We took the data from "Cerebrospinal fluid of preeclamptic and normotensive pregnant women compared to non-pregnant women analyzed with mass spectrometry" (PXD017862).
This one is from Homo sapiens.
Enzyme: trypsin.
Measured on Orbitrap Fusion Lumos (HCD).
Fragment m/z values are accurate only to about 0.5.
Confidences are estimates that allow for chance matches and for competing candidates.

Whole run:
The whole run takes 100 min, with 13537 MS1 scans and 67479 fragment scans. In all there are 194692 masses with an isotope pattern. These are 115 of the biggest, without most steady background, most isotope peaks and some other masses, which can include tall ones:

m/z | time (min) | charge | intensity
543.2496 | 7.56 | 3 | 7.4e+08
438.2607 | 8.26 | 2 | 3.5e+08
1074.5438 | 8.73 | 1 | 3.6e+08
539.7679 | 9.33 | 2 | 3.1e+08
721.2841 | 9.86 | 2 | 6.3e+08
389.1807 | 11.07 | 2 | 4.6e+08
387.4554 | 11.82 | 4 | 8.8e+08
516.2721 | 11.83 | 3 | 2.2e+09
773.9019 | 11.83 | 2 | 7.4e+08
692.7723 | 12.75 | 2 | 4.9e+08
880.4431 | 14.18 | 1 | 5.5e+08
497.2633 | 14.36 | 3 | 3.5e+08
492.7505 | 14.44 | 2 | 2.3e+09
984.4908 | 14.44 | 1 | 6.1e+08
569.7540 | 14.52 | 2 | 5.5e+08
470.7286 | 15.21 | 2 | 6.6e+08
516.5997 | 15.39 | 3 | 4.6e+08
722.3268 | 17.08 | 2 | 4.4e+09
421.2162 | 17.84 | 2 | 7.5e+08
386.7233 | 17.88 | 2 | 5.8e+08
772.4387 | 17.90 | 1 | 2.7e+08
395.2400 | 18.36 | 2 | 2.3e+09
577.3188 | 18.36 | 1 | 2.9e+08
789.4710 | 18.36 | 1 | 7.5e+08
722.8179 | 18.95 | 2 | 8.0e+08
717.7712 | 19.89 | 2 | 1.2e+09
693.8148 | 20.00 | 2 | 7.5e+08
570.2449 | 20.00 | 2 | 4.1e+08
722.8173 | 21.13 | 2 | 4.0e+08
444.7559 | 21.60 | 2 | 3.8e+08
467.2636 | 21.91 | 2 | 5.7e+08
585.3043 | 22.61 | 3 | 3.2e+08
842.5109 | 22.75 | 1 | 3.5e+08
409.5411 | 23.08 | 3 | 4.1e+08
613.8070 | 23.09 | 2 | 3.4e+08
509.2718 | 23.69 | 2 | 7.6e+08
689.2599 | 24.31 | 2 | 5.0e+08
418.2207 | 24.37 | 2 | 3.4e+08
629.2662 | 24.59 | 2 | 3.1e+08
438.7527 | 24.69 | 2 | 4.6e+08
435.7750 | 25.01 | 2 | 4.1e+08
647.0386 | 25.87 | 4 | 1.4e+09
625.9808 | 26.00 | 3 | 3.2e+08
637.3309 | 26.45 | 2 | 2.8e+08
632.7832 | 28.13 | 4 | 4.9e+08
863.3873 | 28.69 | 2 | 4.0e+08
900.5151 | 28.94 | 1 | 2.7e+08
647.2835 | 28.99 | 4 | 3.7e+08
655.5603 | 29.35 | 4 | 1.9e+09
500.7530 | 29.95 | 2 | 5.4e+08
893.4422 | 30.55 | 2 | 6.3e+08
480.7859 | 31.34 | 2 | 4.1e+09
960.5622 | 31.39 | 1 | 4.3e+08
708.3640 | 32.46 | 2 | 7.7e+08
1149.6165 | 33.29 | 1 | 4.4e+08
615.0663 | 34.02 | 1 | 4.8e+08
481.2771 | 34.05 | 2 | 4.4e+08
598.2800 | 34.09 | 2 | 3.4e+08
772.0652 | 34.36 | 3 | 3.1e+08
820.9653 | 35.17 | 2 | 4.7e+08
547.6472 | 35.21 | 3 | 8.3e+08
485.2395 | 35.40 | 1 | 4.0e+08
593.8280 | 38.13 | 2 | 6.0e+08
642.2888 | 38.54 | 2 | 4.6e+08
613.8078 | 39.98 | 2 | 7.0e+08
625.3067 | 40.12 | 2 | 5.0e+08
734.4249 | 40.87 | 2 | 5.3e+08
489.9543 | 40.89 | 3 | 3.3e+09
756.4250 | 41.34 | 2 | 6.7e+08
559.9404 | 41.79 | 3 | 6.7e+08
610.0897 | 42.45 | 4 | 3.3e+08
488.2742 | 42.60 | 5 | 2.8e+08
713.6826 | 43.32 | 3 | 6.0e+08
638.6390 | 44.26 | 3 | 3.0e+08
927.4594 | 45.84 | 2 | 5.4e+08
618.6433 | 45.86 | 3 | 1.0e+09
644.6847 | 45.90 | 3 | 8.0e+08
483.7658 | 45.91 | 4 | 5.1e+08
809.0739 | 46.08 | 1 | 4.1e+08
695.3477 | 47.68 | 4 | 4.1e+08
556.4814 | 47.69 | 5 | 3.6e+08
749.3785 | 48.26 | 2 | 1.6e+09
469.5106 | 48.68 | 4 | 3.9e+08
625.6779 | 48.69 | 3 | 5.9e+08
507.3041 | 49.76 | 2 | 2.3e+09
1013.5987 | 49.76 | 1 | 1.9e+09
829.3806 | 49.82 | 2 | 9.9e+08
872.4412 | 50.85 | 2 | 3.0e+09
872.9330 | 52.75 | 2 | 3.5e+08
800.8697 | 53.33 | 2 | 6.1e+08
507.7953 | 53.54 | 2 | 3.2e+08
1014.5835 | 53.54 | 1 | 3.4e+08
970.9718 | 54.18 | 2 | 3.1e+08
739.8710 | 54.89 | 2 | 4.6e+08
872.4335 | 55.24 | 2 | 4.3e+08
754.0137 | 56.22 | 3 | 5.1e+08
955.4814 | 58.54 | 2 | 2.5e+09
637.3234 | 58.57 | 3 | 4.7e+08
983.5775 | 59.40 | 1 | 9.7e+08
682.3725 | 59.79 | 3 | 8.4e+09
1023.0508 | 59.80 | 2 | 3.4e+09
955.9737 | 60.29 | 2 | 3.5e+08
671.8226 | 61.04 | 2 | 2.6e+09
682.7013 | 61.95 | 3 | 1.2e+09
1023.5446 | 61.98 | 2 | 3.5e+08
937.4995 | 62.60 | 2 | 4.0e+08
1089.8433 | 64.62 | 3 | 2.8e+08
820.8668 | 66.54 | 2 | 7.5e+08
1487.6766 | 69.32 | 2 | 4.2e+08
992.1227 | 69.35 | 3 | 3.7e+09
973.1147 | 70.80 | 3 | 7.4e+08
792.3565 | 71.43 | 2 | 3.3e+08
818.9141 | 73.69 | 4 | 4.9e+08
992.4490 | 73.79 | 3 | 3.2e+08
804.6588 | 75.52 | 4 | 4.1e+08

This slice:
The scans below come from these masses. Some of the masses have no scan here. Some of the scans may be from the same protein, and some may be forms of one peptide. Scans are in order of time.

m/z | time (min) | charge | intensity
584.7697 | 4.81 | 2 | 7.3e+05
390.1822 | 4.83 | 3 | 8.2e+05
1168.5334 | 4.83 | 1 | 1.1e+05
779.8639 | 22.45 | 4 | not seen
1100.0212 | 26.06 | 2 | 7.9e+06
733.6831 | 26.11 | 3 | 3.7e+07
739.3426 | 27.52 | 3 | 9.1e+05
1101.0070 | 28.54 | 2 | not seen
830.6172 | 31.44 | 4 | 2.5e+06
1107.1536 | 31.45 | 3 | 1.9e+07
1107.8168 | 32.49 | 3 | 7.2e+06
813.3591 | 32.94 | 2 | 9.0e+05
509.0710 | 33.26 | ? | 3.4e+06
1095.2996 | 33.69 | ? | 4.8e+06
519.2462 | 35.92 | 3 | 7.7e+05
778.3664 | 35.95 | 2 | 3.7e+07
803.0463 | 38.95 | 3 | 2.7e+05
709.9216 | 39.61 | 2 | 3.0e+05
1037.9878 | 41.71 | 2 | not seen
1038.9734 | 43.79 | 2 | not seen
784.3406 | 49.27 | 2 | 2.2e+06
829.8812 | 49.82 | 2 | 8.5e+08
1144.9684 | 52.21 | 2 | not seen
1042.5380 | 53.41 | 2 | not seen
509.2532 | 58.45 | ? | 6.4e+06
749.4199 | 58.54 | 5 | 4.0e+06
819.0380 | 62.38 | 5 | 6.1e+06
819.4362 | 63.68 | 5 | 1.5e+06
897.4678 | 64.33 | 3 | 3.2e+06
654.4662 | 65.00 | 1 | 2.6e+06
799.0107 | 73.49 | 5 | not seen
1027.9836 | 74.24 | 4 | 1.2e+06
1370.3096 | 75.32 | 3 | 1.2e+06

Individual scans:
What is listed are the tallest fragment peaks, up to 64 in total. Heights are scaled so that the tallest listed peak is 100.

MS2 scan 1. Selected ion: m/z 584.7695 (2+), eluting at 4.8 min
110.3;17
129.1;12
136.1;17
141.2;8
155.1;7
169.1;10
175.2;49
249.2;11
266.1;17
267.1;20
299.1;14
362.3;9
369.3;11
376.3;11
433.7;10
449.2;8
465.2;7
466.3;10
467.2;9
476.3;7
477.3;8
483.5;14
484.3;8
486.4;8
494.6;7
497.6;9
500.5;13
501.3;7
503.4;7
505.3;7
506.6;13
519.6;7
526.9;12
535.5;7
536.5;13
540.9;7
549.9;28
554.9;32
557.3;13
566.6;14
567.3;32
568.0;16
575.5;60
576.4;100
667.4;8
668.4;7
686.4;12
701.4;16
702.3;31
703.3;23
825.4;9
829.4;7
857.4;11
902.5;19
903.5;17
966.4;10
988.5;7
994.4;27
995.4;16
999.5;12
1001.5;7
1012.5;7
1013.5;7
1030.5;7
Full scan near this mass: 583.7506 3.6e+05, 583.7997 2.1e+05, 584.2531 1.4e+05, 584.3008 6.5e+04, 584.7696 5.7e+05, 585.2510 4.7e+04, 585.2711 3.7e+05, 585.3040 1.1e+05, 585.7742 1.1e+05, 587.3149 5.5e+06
Possible identities:
* YYRENMHR [95%]
Peak assignments:
y(1): 175.2
y(4): 557.3
y(5): 686.4
y(7)(2+): 503.4
b(3): 483.5
b(6): 857.4
b(7): 994.4
y(6)-17: 825.4
y(7)-17: 988.5
b(3)-18: 465.2
b(3)-17: 466.3
a(2): 299.1
a(6): 829.4
parent-18(2+): 575.5
imm H: 110.3
b(7)+i: 995.4

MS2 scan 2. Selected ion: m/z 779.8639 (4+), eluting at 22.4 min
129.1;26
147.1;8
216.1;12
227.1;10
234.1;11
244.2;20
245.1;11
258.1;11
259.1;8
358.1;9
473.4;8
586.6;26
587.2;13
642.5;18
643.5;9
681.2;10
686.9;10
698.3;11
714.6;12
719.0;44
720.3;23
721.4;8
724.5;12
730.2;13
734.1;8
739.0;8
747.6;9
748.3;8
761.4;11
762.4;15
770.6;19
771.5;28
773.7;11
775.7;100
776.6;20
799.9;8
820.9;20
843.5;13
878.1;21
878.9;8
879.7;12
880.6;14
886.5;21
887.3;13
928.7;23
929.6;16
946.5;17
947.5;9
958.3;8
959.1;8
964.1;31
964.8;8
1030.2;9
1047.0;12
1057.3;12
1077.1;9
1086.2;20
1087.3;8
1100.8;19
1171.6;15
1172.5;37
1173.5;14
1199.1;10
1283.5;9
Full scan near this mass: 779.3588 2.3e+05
Possible identities:
* EDSKEAEKSGEATDGARPQALPEPMQ[Deamidated]ESK [80%]
* EDSKEAEKSGEATDGARPQ[Deamidated]ALPEPMQESK [5%]
Positional isomers that this scan does not fully resolve.
Peak assignments for the leading candidate:
y(1): 147.1
y(2): 234.1
y(8): 946.5
y(15)(2+): 820.9
y(16)(2+): 878.1
y(17)(2+): 928.7
y(18)(2+): 964.1
y(20)(2+): 1057.3
y(21)(2+): 1100.8
y(21)(3+): 734.1
y(25)(3+): 886.5
y(27)(3+): 958.3
b(20)(3+): 686.9
b(21)(2+): 1086.2
b(21)(3+): 724.5
b(23)(2+): 1199.1
b(23)(3+): 799.9
y(1)-18: 129.1
y(2)-18: 216.1
b(2)-18: 227.1
b(11)-18: 1172.5
b(21)-18(2+): 1077.1
parent-18(4+): 775.7
y(8)+i: 947.5

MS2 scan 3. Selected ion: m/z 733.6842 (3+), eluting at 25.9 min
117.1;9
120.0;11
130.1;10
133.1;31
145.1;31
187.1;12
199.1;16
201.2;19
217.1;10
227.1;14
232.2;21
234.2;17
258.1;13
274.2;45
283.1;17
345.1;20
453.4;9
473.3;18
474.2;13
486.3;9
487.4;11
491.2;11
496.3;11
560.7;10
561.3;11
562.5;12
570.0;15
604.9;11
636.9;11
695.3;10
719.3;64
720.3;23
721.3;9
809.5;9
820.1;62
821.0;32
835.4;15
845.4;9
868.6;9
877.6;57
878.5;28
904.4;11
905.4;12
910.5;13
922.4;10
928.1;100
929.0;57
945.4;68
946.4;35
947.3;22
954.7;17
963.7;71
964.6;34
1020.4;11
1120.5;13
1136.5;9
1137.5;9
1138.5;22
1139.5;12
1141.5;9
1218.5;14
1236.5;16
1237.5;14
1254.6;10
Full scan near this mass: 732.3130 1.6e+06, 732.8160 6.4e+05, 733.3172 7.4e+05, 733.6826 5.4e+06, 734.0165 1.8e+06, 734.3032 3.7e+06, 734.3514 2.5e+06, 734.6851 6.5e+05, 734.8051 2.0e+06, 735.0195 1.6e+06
Possible identities:
* SGEATDGARPQALPEPMQESK [99%]
Peak assignments:
y(2): 234.2
y(4): 491.2
y(6): 719.3
y(8): 945.4
y(15)(2+): 820.1
y(16)(2+): 877.6
y(17)(2+): 928.1
y(18)(2+): 963.7
b(2): 145.1
b(3): 274.2
b(6): 561.3
b(9): 845.4
b(12): 1141.5
b(13): 1254.6
y(2)-17: 217.1
b(12)-18(2+): 562.5
a(2): 117.1
b(4) or y(3)-18: 345.1
y(8)(2+) or y(4)-18: 473.3
y(6)+i: 720.3
y(8)+i: 946.4

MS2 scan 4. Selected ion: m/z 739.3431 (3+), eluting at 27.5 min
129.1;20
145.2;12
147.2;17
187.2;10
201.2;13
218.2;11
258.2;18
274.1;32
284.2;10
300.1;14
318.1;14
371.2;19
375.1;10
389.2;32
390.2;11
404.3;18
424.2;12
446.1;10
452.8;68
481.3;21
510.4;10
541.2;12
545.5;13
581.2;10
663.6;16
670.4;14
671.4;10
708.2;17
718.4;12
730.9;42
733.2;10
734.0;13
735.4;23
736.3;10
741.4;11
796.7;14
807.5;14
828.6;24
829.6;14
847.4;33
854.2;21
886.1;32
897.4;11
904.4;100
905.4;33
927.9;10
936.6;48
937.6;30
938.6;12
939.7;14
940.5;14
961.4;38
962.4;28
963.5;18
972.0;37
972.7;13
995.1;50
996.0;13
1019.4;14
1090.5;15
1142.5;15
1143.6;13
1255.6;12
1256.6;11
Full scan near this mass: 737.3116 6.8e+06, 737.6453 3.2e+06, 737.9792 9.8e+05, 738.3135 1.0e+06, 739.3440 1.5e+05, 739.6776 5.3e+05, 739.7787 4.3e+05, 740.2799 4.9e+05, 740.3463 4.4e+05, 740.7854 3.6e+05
Relative to scan 3, this peptide measures about 16.98 Da heavier. The peaks in common include that scan's b(2) and b(3). Shifted by that mass, divided by the ion's charge: scan 3's y(15)(2+) to 828.6, y(16)(2+) to 886.1, y(17)(2+) to 936.6, y(18)(2+) to 972.0.
Possible identities:
* SGEATDGARPQ[Deamidated]ALPEPM[Oxidation]QESK [90%]
Peak assignments:
y(1): 147.2
y(6): 735.4
y(8): 961.4
y(8)(2+): 481.3
y(15)(2+): 828.6
y(16)(2+): 886.1
y(17)(2+): 936.6
y(18)(2+): 972.0
b(2): 145.2
b(3): 274.1
b(5): 446.1
b(12): 1142.5
b(13): 1255.6
b(15)(2+): 741.4
y(1)-18: 129.1
y(7)-17: 847.4
y(6)+i: 736.3
y(8)+i: 962.4
b(12)+i: 1143.6
b(13)+i: 1256.6

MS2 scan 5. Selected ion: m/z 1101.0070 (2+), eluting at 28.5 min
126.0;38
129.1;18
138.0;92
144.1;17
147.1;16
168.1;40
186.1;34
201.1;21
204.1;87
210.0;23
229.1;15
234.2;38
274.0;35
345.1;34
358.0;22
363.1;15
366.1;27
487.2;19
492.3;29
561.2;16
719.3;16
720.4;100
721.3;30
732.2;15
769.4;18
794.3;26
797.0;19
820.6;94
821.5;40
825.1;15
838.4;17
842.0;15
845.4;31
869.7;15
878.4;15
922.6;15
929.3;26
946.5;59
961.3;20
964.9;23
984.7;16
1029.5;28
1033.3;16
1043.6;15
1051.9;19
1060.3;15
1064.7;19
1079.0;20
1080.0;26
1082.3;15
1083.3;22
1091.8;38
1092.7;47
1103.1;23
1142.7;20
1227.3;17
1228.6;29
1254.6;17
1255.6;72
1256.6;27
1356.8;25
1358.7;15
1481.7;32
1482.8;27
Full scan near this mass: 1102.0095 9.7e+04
Compared with scan 3, the neutral mass is about 1.97 Da heavier. The peaks in common include that scan's b(3), b(6), b(9) and y(2).
Possible identities:
* SGEATDGARPQ[Deamidated]ALPEPMQ[Deamidated]ESK [95%]
Peak assignments:
y(1): 147.1
y(2): 234.2
y(3): 363.1
y(4): 492.3
y(6): 720.4
y(8): 946.5
y(12): 1356.8
y(16)(2+): 878.4
y(19)(2+): 1029.5
b(3): 274.0
b(4): 345.1
b(6): 561.2
b(9): 845.4
b(13): 1255.6
b(15): 1481.7
y(1)-18: 129.1
parent-18(2+): 1091.8
y(6)+i: 721.3
b(13)+i: 1256.6
b(15)+i: 1482.8

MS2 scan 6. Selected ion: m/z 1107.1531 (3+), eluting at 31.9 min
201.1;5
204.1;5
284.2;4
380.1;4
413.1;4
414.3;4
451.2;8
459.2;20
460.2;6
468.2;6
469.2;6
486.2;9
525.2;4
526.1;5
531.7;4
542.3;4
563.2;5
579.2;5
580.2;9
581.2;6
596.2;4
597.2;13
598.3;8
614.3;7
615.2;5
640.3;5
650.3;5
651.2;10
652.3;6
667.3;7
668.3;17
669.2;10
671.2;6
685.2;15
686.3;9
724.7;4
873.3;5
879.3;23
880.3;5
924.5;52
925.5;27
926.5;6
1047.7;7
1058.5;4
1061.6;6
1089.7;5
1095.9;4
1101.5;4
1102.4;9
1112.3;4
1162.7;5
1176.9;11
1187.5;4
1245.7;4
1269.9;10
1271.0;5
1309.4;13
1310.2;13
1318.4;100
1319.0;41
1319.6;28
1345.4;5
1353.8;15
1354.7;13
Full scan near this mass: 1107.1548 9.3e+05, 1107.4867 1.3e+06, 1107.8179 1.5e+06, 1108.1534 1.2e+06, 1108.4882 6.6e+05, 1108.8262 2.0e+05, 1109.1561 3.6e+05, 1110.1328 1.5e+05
Possible identities:
* AEGNNQAPGEEEEEEEEATNTHPPASLPSQK [90%]
Peak assignments:
y(4): 459.2
y(9): 924.5
y(10): 1061.6
y(11): 1162.7
y(19)(2+): 1047.7
y(20)(2+): 1112.3
y(21)(2+): 1176.9
y(23)(2+): 1269.9
y(24)(2+): 1318.4
y(24)(3+): 879.3
y(25)(2+): 1353.8
b(2): 201.1
b(5): 486.2
b(6): 614.3
b(7): 685.2
y(24)-18(2+): 1309.4
b(5)-18: 468.2
b(5)-17: 469.2
b(6)-18: 596.2
b(6)-17: 597.2
b(7)-18: 667.3
b(7)-17: 668.3
y(4)+i: 460.2
b(7)-17+i: 669.2
y(9)+i: 925.5

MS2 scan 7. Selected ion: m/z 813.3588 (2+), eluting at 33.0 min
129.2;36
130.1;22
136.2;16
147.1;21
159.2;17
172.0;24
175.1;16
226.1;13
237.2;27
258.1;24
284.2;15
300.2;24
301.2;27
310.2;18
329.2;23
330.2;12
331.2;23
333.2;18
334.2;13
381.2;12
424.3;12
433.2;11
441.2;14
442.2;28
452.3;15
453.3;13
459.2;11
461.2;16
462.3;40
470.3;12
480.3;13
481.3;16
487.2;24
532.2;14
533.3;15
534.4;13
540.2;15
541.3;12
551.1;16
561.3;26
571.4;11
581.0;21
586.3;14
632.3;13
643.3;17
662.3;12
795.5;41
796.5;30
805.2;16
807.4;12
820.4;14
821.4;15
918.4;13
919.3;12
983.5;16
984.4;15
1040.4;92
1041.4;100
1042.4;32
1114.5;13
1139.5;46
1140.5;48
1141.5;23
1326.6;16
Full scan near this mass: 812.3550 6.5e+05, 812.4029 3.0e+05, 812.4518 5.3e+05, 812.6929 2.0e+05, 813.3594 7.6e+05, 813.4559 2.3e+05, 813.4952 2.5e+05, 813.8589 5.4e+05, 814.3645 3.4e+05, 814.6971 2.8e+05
Possible identities:
* GNQ[Deamidated]WVGYDDQESVK [75%]
* GN[Deamidated]QWVGYDDQESVK [20%]
Positional isomers that this scan does not fully resolve.
Peak assignments for the leading candidate:
y(1): 147.1
y(3): 333.2
y(4): 462.3
y(7): 820.4
y(8): 983.5
y(9): 1040.4
y(10): 1139.5
b(2): 172.0
b(3): 301.2
b(4): 487.2
b(5): 586.3
b(6): 643.3
y(1)-18: 129.2
a(4): 459.2
imm Y: 136.2
imm W: 159.2

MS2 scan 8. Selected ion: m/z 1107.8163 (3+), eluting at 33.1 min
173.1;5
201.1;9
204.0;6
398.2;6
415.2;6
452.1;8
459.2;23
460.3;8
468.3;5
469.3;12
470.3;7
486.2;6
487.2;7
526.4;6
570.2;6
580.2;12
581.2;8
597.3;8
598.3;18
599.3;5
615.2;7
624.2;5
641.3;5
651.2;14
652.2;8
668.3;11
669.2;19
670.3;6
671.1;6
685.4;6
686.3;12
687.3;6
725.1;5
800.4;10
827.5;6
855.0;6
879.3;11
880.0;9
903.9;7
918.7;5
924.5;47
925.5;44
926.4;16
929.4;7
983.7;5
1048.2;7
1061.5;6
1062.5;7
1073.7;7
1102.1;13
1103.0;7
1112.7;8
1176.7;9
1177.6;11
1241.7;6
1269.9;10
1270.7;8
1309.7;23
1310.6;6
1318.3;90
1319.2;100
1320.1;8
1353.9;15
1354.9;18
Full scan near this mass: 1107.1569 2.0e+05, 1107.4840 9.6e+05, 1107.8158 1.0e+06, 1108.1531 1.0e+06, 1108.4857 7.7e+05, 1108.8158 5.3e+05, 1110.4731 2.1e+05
Possible identities:
* AEGNN[Deamidated]QAPGEEEEEEEEATNTHPPASLPSQK isolated at M+1 [60%]
* AEGNNQ[Deamidated]APGEEEEEEEEATN[Deamidated]THPPASLPSQK [10%]
* AEGN[Deamidated]NQAPGEEEEEEEEATN[Deamidated]THPPASLPSQK [10%]
* AEGNN[Deamidated]QAPGEEEEEEEEATN[Deamidated]THPPASLPSQK [10%]
Peak assignments for the leading candidate:
y(4): 459.2
y(8): 827.5
y(9): 924.5
y(10): 1061.5
y(14)(2+): 725.1
y(17)(2+): 918.7
y(21)(2+): 1176.7
y(23)(2+): 1269.9
y(24)(2+): 1318.3
y(24)(3+): 879.3
y(25)(2+): 1353.9
b(2): 201.1
b(5): 487.2
b(6): 615.2
b(7): 686.3
y(6)-18: 641.3
b(6)-18: 597.3
b(6)-17: 598.3
b(7)-18: 668.3
b(7)-17: 669.2
a(2): 173.1
y(4)+i: 460.3
b(6)-17+i: 599.3
b(7)-17+i: 670.3
b(7)+i: 687.3

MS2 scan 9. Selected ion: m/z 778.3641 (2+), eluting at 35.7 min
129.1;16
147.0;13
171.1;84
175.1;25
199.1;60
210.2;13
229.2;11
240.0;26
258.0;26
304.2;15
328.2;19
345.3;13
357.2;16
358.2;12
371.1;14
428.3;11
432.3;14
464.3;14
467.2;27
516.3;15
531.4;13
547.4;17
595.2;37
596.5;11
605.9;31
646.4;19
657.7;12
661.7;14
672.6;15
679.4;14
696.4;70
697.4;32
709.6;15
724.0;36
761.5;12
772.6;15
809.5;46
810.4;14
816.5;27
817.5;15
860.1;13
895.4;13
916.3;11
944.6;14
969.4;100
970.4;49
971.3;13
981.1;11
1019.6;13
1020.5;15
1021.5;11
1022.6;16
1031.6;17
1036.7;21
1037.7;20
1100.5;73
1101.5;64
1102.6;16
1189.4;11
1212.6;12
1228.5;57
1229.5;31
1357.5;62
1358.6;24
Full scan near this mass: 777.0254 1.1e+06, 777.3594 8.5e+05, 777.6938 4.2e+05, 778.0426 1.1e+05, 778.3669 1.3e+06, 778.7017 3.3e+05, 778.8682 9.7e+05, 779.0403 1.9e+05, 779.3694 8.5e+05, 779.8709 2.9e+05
Possible identities:
* VVEQMC[Carbamidomethyl]ITQYER [99%]
Peak assignments:
y(1): 175.1
y(2): 304.2
y(3): 467.2
y(4): 595.2
y(5): 696.4
y(6): 809.5
y(7): 969.4
y(8): 1100.5
y(9): 1228.5
y(10): 1357.5
y(10)(2+): 679.4
b(2): 199.1
b(3): 328.2
y(9)-18(2+): 605.9
a(2): 171.1
y(5)+i: 697.4
y(6)+i: 810.4
y(7)+i: 970.4
y(8)+i: 1101.5
y(9)+i: 1229.5
y(10)+i: 1358.6

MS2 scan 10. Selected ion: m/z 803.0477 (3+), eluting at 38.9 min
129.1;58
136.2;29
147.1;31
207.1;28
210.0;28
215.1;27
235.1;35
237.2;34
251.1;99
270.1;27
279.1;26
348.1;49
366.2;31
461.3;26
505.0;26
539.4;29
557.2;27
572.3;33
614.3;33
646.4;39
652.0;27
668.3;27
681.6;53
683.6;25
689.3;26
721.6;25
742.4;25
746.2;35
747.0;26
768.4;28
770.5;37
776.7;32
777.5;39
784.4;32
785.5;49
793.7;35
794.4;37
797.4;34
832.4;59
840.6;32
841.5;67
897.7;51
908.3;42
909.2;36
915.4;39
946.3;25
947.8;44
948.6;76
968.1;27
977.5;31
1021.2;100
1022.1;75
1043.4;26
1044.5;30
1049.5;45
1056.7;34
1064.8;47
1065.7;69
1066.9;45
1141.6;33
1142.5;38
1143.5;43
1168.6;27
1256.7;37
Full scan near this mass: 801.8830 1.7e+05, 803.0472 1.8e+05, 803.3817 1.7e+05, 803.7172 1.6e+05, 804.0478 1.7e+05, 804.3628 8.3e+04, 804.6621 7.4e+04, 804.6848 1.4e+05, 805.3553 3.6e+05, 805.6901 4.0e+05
Possible identities:
* DYSFTIQAYDCGKGPDGTNVKK [99%]
Peak assignments:
y(1): 147.1
y(6): 646.4
y(9): 915.4
y(10): 1043.4
y(15)(2+): 776.7
y(17)(2+): 897.7
y(18)(2+): 947.8
y(19)(3+): 681.6
y(20)(2+): 1064.8
b(2): 279.1
b(3): 366.2
b(5): 614.3
y(1)-18: 129.1
a(2): 251.1
parent-18(3+): 797.4
imm Y: 136.2

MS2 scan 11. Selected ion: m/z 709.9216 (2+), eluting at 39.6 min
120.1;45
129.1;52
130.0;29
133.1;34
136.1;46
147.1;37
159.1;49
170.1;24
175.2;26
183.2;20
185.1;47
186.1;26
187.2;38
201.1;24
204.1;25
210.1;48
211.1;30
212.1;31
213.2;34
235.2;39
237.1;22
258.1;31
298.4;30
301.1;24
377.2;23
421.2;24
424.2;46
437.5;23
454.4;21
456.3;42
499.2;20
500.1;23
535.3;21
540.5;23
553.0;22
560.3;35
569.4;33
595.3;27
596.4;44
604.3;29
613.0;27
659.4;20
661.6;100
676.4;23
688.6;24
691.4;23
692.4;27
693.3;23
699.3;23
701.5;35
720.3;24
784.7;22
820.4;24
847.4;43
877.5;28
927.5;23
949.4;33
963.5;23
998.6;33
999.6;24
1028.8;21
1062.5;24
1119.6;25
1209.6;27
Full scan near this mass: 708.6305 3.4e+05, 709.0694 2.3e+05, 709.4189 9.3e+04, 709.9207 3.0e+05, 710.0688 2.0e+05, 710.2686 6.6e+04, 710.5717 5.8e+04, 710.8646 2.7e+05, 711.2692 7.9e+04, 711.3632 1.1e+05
Possible identities:
* PPLIALDKDAPLR [99%]
Peak assignments:
y(1): 175.2
y(4): 456.3
y(6): 699.3
y(8): 927.5
y(9): 998.6
y(9)(2+): 500.1
y(11)(2+): 613.0
y(12)(2+): 661.6
b(4): 421.2
b(7): 720.3
b(9): 963.5
y(9)+i: 999.6

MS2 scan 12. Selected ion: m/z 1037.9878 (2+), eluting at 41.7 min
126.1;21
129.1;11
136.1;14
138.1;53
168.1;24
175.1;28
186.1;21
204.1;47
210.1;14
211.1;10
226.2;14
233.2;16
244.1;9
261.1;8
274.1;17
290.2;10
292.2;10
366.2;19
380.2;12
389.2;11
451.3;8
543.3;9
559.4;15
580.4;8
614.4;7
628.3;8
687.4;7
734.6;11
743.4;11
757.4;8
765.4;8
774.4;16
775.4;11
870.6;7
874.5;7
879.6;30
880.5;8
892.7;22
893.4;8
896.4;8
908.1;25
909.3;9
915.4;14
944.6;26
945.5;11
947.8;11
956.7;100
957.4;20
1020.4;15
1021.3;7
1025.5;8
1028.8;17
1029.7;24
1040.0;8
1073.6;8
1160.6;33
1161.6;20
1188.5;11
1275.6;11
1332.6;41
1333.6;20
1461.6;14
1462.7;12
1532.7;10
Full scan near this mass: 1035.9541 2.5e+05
Possible identities:
* YPGPQAEGDSEGLSQGLVDR [99%]
Peak assignments:
y(1): 175.1
y(3): 389.2
y(5): 559.4
y(6): 687.4
y(7): 774.4
y(9): 944.6
y(10): 1073.6
y(11): 1160.6
y(12): 1275.6
y(13): 1332.6
y(14): 1461.6
y(15): 1532.7
y(17)(2+): 879.6
y(18)(2+): 908.1
y(19)(2+): 956.7
b(2): 261.1
b(5): 543.3
b(6): 614.4
b(7): 743.4
b(9): 915.4
b(12): 1188.5
y(7)-17: 757.4
b(2)-17: 244.1
a(2): 233.2
y(2) or a(3): 290.2
parent-18(2+): 1028.8
y(9)+i: 945.5
y(11)+i: 1161.6
y(13)+i: 1333.6
y(14)+i: 1462.7

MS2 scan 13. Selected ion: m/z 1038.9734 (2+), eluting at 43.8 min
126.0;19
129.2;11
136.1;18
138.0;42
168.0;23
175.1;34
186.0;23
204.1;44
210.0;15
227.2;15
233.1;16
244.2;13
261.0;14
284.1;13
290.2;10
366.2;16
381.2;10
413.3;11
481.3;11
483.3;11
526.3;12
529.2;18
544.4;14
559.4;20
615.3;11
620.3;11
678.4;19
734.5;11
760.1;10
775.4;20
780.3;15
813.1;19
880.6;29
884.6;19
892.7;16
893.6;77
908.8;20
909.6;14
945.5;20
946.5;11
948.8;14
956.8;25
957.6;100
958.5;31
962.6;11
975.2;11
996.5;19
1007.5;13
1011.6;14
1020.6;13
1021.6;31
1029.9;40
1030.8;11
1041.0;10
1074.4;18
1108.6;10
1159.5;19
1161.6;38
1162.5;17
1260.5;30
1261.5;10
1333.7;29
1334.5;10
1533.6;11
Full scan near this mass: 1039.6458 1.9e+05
Relative to scan 12, this peptide measures about 1.97 Da heavier. Shared peaks include that scan's b(2), y(1) and y(5).
Possible identities:
* YPGPQ[Deamidated]AEGDSEGLSQ[Deamidated]GLVDR [98%]
Peak assignments:
y(1): 175.1
y(5): 559.4
y(7): 775.4
y(9): 945.5
y(10): 1074.4
y(11): 1161.6
y(13): 1333.7
y(15): 1533.6
y(17)(2+): 880.6
y(19)(2+): 957.6
b(2): 261.0
b(5): 544.4
b(6): 615.3
b(5)-18: 526.3
a(2): 233.1
y(2) or a(3): 290.2
parent-18(2+): 1029.9
y(9)+i: 946.5
y(11)+i: 1162.5
y(13)+i: 1334.5

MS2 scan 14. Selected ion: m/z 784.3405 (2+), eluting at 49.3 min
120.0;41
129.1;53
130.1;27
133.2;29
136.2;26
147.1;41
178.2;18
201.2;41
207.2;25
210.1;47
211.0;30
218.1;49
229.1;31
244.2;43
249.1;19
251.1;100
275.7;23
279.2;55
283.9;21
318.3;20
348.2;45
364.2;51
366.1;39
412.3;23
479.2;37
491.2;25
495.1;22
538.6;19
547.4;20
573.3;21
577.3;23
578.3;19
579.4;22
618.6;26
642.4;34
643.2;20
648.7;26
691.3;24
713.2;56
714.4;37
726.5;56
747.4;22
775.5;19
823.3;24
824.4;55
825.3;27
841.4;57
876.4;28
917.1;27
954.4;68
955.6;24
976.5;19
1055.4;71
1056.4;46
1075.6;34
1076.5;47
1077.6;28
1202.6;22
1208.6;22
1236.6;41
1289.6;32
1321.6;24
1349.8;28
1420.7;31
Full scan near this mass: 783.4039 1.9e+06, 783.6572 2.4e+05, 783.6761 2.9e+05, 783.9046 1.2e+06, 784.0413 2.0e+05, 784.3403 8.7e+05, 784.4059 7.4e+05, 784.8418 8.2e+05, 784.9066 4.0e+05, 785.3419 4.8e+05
Relative to scan 10, this peptide measures about 839.45 Da lighter. Recurring here: scan 10's b(2), b(3) and y(1).
Possible identities:
* DYSFTIQAYDC[Carbamidomethyl]GK [99%]
Peak assignments:
y(1): 147.1
y(3): 364.2
y(4): 479.2
y(5): 642.4
y(6): 713.2
y(7): 841.4
y(8): 954.4
y(9): 1055.4
y(10): 1202.6
y(11): 1289.6
b(2): 279.2
b(3): 366.1
y(1)-18: 129.1
y(7)-18: 823.3
y(7)-18(2+): 412.3
b(3)-18: 348.2
b(4)-18: 495.1
a(2): 251.1
parent-18(2+): 775.5
imm F: 120.0
imm Y: 136.2
y(8)+i: 955.6
y(9)+i: 1056.4

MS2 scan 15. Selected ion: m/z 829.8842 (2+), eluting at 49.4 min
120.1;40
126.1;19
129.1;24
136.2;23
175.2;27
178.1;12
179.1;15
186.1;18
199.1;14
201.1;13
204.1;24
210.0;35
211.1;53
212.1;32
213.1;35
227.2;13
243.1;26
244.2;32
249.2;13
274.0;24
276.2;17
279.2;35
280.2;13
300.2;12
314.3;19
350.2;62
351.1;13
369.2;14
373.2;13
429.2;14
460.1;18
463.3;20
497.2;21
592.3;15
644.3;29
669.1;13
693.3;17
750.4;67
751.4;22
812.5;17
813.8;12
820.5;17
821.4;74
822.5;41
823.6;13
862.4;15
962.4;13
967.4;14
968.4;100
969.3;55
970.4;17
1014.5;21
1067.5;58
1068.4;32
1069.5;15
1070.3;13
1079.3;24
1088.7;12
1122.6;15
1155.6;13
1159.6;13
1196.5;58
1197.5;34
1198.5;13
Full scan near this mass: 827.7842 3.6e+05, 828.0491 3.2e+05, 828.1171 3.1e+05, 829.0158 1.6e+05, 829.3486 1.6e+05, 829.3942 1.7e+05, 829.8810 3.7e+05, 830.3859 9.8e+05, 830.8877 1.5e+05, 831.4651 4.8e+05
Possible identities:
* YDALEVFAGSGTSGQ[Deamidated]R [90%]
Peak assignments:
y(1): 175.2
y(7): 693.3
y(8): 750.4
y(9): 821.4
y(10): 968.4
y(11): 1067.5
y(12): 1196.5
b(2): 279.2
b(3): 350.2
b(4): 463.3
b(5): 592.3
b(7)-18: 820.5
imm F: 120.1
b(3)+i: 351.1
y(8)+i: 751.4
y(9)+i: 822.5
y(10)+i: 969.3
y(11)+i: 1068.4
y(12)+i: 1197.5

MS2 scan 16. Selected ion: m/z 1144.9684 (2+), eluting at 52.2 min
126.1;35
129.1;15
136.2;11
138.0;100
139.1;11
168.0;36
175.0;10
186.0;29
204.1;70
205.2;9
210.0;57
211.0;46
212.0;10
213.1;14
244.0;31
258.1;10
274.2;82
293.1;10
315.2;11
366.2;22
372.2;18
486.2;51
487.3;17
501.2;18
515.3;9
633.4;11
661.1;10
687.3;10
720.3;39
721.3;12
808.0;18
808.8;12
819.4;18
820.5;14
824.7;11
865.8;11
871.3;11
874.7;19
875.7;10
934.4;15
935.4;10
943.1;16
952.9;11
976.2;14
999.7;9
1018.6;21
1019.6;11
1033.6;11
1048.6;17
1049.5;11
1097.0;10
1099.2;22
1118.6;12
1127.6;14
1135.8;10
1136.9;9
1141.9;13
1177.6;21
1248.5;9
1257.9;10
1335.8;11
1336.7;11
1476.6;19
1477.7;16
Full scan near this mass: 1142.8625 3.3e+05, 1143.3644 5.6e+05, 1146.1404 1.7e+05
Possible identities:
* DQAGEYEC[Carbamidomethyl]SAENDVSFPDVR isolated at M+1 [25%]
* DQAGEYEC[Carbamidomethyl]SAEN[Deamidated]DVSFPDVR [15%]
Peak assignments for the leading candidate:
y(1): 175.0
y(2): 274.2
y(4): 486.2
y(5): 633.4
y(6): 720.3
y(7): 819.4
y(8): 934.4
y(9): 1048.6
y(10): 1177.6
y(11): 1248.5
y(12): 1335.8
b(2): 244.0
b(3): 315.2
b(4): 372.2
b(5): 501.2
imm Y: 136.2
y(4)+i: 487.3
y(6)+i: 721.3
y(8)+i: 935.4
y(9)+i: 1049.5
y(12)+i: 1336.7

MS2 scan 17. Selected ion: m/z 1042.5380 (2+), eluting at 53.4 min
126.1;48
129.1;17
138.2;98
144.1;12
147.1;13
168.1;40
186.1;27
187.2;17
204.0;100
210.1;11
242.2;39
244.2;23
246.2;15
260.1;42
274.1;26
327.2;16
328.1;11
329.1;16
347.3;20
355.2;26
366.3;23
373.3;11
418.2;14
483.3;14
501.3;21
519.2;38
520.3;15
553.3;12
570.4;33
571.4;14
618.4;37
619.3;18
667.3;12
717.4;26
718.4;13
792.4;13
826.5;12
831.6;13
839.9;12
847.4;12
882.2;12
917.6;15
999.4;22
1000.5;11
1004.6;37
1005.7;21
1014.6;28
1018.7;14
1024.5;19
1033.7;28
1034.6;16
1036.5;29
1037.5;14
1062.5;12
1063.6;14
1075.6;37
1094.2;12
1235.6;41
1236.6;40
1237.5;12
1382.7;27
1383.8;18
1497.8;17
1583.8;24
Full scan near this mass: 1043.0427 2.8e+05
Possible identities:
* TGTLQSNFC[Carbamidomethyl]ASSLVVTATVK [99%]
Peak assignments:
y(1): 147.1
y(2): 246.2
y(3): 347.3
y(4): 418.2
y(5): 519.2
y(6): 618.4
y(7): 717.4
y(9): 917.6
y(10): 1004.6
y(11): 1075.6
y(12): 1235.6
y(13): 1382.7
y(15): 1583.8
y(15)(2+): 792.4
b(3): 260.1
b(5): 501.3
y(1)-18: 129.1
b(3)-18: 242.2
b(4)-18: 355.2
b(5)-18: 483.3
b(6)-18: 570.4
parent-18(2+): 1033.7
y(5)+i: 520.3
b(6)-18+i: 571.4
y(6)+i: 619.3
y(7)+i: 718.4
y(10)+i: 1005.7
y(12)+i: 1236.6
y(13)+i: 1383.8

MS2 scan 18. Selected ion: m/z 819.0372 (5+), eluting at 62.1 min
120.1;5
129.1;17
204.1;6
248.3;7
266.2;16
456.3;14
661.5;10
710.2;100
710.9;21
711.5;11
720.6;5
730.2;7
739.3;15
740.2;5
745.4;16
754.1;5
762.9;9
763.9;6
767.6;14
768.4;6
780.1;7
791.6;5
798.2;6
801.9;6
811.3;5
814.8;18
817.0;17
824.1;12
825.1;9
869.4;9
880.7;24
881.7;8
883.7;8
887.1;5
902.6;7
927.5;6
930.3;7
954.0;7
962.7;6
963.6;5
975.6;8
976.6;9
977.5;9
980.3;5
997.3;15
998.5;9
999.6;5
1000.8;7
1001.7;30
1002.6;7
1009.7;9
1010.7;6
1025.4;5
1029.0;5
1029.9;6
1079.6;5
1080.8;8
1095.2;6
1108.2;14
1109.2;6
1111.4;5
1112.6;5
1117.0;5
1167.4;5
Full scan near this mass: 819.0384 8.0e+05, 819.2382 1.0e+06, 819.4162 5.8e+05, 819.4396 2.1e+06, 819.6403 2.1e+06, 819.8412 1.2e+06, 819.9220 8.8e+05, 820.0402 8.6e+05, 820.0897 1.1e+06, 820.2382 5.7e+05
Against scan 11, this peptide measures about 2672.32 Da heavier. The peaks in common include that scan's y(4), y(8) and y(12)(2+).
Possible identities:
* HKPWLEPTYHGIVTENDNTVLLDPPLIALDKDAPLR [99%]
Peak assignments:
y(4): 456.3
y(8): 927.5
y(12)(2+): 661.5
y(13)(2+): 710.2
y(14)(2+): 767.6
y(15)(2+): 824.1
y(16)(2+): 880.7
y(17)(2+): 930.3
b(2): 266.2
b(13)(2+): 780.1
b(17)(2+): 1009.7
b(18)(3+): 711.5
b(19)(2+): 1117.0
b(19)(3+): 745.4
b(19)-18(2+): 1108.2

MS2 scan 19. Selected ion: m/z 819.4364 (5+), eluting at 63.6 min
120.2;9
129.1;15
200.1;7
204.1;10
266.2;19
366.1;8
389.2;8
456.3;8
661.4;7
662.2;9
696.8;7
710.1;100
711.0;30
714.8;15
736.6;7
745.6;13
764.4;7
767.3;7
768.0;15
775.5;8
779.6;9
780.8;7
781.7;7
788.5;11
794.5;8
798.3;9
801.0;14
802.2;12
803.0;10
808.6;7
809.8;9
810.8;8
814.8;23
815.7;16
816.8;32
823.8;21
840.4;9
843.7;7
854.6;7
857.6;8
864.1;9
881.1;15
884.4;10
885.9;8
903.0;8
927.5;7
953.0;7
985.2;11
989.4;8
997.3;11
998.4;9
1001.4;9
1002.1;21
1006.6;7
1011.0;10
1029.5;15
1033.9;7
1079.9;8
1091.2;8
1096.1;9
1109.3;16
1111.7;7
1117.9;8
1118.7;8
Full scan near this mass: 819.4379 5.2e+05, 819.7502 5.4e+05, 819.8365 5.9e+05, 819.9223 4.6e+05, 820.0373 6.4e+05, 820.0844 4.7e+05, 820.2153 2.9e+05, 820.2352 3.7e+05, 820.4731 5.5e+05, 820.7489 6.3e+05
Possible identities:
* HKPWLEPTYHGIVTEN[Deamidated]DNTVLLDPPLIALDKDAPLR isolated at M+1 [50%]
* HKPWLEPTYHGIVTENDN[Deamidated]TVLLDPPLIALDKDAPLR isolated at M+1 [35%]
Peak assignments for the leading candidate:
y(4): 456.3
y(8): 927.5
y(10): 1111.7
y(12)(2+): 661.4
y(13)(2+): 710.1
b(2): 266.2
b(5): 662.2
b(8): 989.4
b(19)(2+): 1117.9
b(19)(3+): 745.6

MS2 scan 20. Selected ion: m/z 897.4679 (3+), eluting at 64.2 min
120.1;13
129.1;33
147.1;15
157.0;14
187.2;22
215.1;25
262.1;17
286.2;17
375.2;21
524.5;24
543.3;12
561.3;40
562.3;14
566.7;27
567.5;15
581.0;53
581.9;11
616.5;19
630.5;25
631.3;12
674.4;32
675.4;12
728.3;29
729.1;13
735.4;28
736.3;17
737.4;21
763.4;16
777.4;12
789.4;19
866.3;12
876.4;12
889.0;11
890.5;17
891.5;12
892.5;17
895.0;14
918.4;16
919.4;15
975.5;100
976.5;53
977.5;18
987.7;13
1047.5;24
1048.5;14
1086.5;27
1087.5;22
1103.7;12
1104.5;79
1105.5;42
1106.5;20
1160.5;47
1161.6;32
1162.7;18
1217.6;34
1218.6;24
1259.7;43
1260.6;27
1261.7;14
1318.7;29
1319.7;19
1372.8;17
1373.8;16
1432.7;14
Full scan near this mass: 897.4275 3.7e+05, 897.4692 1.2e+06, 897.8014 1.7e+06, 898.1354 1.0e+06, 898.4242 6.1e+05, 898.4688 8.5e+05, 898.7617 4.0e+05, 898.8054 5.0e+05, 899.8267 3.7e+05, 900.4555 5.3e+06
Possible identities:
* GVQ[Deamidated]IQAHPSQLVLTLEGEDLGELDK [95%]
Peak assignments:
y(1): 147.1
y(2): 262.1
y(3): 375.2
y(5): 561.3
y(6): 674.4
y(7): 789.4
y(8): 918.4
y(9): 975.5
y(10): 1104.5
y(11): 1217.6
y(12): 1318.7
b(2): 157.0
b(3): 286.2
b(7): 735.4
b(10): 1047.5
b(10)(2+): 524.5
b(11): 1160.5
b(11)(2+): 581.0
b(12): 1259.7
b(12)(2+): 630.5
b(13): 1372.8
b(14)(2+): 737.4
y(5)-18: 543.3
y(10)-18: 1086.5
a(2) or y(1)-18: 129.1
y(5)+i: 562.3
y(6)+i: 675.4
b(7)+i: 736.3
y(9)+i: 976.5
b(10)+i: 1048.5
y(10)+i: 1105.5
b(11)+i: 1161.6
y(11)+i: 1218.6
b(12)+i: 1260.6
y(12)+i: 1319.7
b(13)+i: 1373.8

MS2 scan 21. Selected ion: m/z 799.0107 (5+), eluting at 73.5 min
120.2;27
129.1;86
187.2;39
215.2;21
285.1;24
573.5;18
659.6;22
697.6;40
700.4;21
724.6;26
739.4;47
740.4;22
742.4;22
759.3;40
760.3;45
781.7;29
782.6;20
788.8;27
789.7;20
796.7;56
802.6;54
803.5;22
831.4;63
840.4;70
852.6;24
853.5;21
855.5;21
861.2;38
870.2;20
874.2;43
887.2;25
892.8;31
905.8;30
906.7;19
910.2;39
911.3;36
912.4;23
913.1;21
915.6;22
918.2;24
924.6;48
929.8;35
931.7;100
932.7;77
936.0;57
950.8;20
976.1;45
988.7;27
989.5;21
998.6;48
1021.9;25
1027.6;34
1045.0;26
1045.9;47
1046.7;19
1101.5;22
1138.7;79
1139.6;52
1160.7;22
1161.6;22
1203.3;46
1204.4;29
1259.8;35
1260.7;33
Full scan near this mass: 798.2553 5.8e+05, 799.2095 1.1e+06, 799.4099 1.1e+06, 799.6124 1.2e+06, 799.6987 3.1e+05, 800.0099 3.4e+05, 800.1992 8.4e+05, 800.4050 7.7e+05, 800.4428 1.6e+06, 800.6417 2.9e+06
Possible identities:
* GVQIQAHPSQLVLTLEGEDLGELDKAMQ[Deamidated]HISYLNSR [45%]
* GVQIQAHPSQ[Deamidated]LVLTLEGEDLGELDKAMQHISYLNSR [20%]
* GVQIQ[Deamidated]AHPSQLVLTLEGEDLGELDKAMQHISYLNSR [15%]
Positional isomers that this scan does not fully resolve.
Peak assignments for the leading candidate:
y(6): 739.4
y(7): 852.6
y(17)(2+): 988.7
y(18)(2+): 1045.9
y(23)(3+): 874.2
b(3): 285.1
b(8): 831.4
b(18)(2+): 950.8
a(2): 129.1
y(9)-17 or y(19)-18(2+): 1101.5
y(6)+i: 740.4

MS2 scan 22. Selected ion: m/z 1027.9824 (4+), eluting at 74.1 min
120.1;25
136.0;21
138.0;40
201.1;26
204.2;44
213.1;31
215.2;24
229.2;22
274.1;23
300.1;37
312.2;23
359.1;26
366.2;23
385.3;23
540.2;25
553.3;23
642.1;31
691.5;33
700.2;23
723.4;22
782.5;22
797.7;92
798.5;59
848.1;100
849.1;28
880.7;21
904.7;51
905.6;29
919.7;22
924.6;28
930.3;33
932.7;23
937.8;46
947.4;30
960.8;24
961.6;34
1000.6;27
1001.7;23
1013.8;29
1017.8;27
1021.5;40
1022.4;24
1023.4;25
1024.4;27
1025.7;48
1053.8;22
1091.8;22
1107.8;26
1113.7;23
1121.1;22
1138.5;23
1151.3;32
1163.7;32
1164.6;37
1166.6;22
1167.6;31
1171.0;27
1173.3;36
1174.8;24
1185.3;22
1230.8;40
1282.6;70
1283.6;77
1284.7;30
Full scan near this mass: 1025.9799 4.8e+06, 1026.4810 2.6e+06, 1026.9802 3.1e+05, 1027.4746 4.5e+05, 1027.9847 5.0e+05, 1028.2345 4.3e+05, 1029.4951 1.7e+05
Possible identities:
* VEAVDADC[Carbamidomethyl]SPQ[Deamidated]FSQIC[Carbamidomethyl]SYEIITPDVPFTVDKDGYIK isolated at M+1 [55%]
* VEAVDADC[Carbamidomethyl]SPQFSQ[Deamidated]IC[Carbamidomethyl]SYEIITPDVPFTVDKDGYIK isolated at M+1 [30%]
Peak assignments for the leading candidate:
y(6): 723.4
y(8): 937.8
y(11): 1282.6
y(11)(2+): 642.1
y(12)(2+): 691.5
y(14)(2+): 797.7
y(15)(2+): 848.1
y(16)(2+): 904.7
y(18)(2+): 1025.7
y(21)(2+): 1230.8
y(24)(3+): 930.3
b(2): 229.2
b(3): 300.1
b(7): 700.2
b(9): 947.4
b(11): 1173.3
a(2): 201.1
parent-18(4+): 1023.4
imm F: 120.1
imm Y: 136.0

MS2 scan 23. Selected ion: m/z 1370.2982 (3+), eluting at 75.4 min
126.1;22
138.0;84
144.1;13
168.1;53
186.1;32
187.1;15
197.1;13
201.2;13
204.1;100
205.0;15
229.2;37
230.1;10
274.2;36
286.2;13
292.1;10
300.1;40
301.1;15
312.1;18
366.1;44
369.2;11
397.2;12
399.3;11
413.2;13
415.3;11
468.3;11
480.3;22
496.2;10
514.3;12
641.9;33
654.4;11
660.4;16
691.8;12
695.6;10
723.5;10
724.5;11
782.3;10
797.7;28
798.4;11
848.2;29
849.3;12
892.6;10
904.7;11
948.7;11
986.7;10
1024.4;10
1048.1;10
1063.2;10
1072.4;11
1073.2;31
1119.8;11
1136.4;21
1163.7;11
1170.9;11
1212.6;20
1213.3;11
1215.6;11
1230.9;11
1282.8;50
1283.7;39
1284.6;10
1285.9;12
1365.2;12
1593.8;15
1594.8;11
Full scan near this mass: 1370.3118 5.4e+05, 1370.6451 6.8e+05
Possible identities:
* VEAVDADC[Carbamidomethyl]SPQFSQ[Deamidated]IC[Carbamidomethyl]SYEIITPDVPFTVDKDGYIK isolated at M+1 [30%]
* VEAVDADC[Carbamidomethyl]SPQ[Deamidated]FSQ[Deamidated]IC[Carbamidomethyl]SYEIITPDVPFTVDKDGYIK [25%]
* VEAVDADC[Carbamidomethyl]SPQ[Deamidated]FSQIC[Carbamidomethyl]SYEIITPDVPFTVDKDGYIK isolated at M+1 [15%]
A deamidated peptide is hard to tell from a heavier isotope of the unmodified one.
Peak assignments for the leading candidate:
y(4): 480.3
y(6): 723.5
y(11): 1282.8
y(11)(2+): 641.9
y(14): 1593.8
y(14)(2+): 797.7
y(15)(2+): 848.2
y(16)(2+): 904.7
y(21)(2+): 1230.9
b(2): 229.2
b(3): 300.1
b(4): 399.3
b(5): 514.3
a(2): 201.2
y(11)+i: 1283.7
y(14)+i: 1594.8

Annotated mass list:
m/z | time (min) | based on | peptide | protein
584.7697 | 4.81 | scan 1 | YYRENMHR | PRNP
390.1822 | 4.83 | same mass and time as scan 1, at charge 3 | YYRENMHR | PRNP
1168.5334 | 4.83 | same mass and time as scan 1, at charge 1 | YYRENMHR | PRNP
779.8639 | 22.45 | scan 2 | EDSKEAEKSGEATDGARPQALPEPMQ[Deamidated]ESK (site uncertain) | CHGA
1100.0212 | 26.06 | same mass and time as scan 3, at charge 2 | SGEATDGARPQALPEPMQESK | CHGA
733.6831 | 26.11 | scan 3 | SGEATDGARPQALPEPMQESK | CHGA
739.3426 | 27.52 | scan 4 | SGEATDGARPQ[Deamidated]ALPEPM[Oxidation]QESK | CHGA
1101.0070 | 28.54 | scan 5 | SGEATDGARPQ[Deamidated]ALPEPMQ[Deamidated]ESK | CHGA
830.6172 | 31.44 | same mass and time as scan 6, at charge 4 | AEGNNQAPGEEEEEEEEATNTHPPASLPSQK | CHGA
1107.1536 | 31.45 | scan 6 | AEGNNQAPGEEEEEEEEATNTHPPASLPSQK | CHGA
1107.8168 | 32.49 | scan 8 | AEGNN[Deamidated]QAPGEEEEEEEEATNTHPPASLPSQK isolated at M+1 (modification uncertain) | CHGA
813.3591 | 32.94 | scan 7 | GNQ[Deamidated]WVGYDDQESVK (site uncertain) | CHI3L1
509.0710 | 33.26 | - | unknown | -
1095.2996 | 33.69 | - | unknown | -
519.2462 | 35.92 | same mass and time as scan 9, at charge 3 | VVEQMC[Carbamidomethyl]ITQYER | PRNP
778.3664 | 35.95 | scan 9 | VVEQMC[Carbamidomethyl]ITQYER | PRNP
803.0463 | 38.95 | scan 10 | DYSFTIQAYDCGKGPDGTNVKK | CLSTN1
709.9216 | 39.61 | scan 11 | PPLIALDKDAPLR | CLSTN1
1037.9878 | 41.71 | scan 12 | YPGPQAEGDSEGLSQGLVDR | CHGA
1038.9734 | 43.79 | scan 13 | YPGPQ[Deamidated]AEGDSEGLSQ[Deamidated]GLVDR | CHGA
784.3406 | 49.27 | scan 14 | DYSFTIQAYDC[Carbamidomethyl]GK | CLSTN1
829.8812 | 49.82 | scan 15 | YDALEVFAGSGTSGQ[Deamidated]R | PCOLCE
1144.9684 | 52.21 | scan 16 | DQAGEYEC[Carbamidomethyl]SAENDVSFPDVR isolated at M+1 (only a guess) | NEGR1, if the peptide is right
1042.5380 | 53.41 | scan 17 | TGTLQSNFC[Carbamidomethyl]ASSLVVTATVK | PCOLCE
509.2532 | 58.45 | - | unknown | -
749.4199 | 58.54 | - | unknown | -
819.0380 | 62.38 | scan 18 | HKPWLEPTYHGIVTENDNTVLLDPPLIALDKDAPLR | CLSTN1
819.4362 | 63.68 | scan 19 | HKPWLEPTYHGIVTEN[Deamidated]DNTVLLDPPLIALDKDAPLR isolated at M+1 (uncertain) | CLSTN1
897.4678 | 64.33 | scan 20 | GVQ[Deamidated]IQAHPSQLVLTLEGEDLGELDK | CLSTN1
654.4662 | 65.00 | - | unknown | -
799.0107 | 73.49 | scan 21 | GVQIQAHPSQLVLTLEGEDLGELDKAMQ[Deamidated]HISYLNSR (site uncertain) | CLSTN1
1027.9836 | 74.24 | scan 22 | VEAVDADC[Carbamidomethyl]SPQ[Deamidated]FSQIC[Carbamidomethyl]SYEIITPDVPFTVDKDGYIK isolated at M+1 (uncertain) | CLSTN1
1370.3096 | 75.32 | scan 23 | VEAVDADC[Carbamidomethyl]SPQFSQ[Deamidated]IC[Carbamidomethyl]SYEIITPDVPFTVDKDGYIK isolated at M+1 (only a guess) | CLSTN1, if the peptide is right

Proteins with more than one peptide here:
- Scans 1 and 9: 2 peptides of Major prion protein (PRNP, P04156). These scans cover residues 149-156 and 209-220 of its 253 residues.
- Scans 2, 3, 4, 5, 6, 8, 12 and 13: 4 peptides of Chromogranin-A (CHGA, P10645). These scans cover residues 134-213 of its 457 residues.
- Scans 10, 11, 14, 18, 19, 20, 21 and 22: 7 peptides of Calsyntenin-1 (CLSTN1, O94985). These scans cover residues 34-69, 123-144, 185-220 and 576-611 of its 981 residues. Scan 23 may belong here too.
- Scans 15 and 17: 2 peptides of Procollagen C-endopeptidase enhancer 1 (PCOLCE, Q15113). These scans cover residues 92-107 and 325-344 of its 449 residues.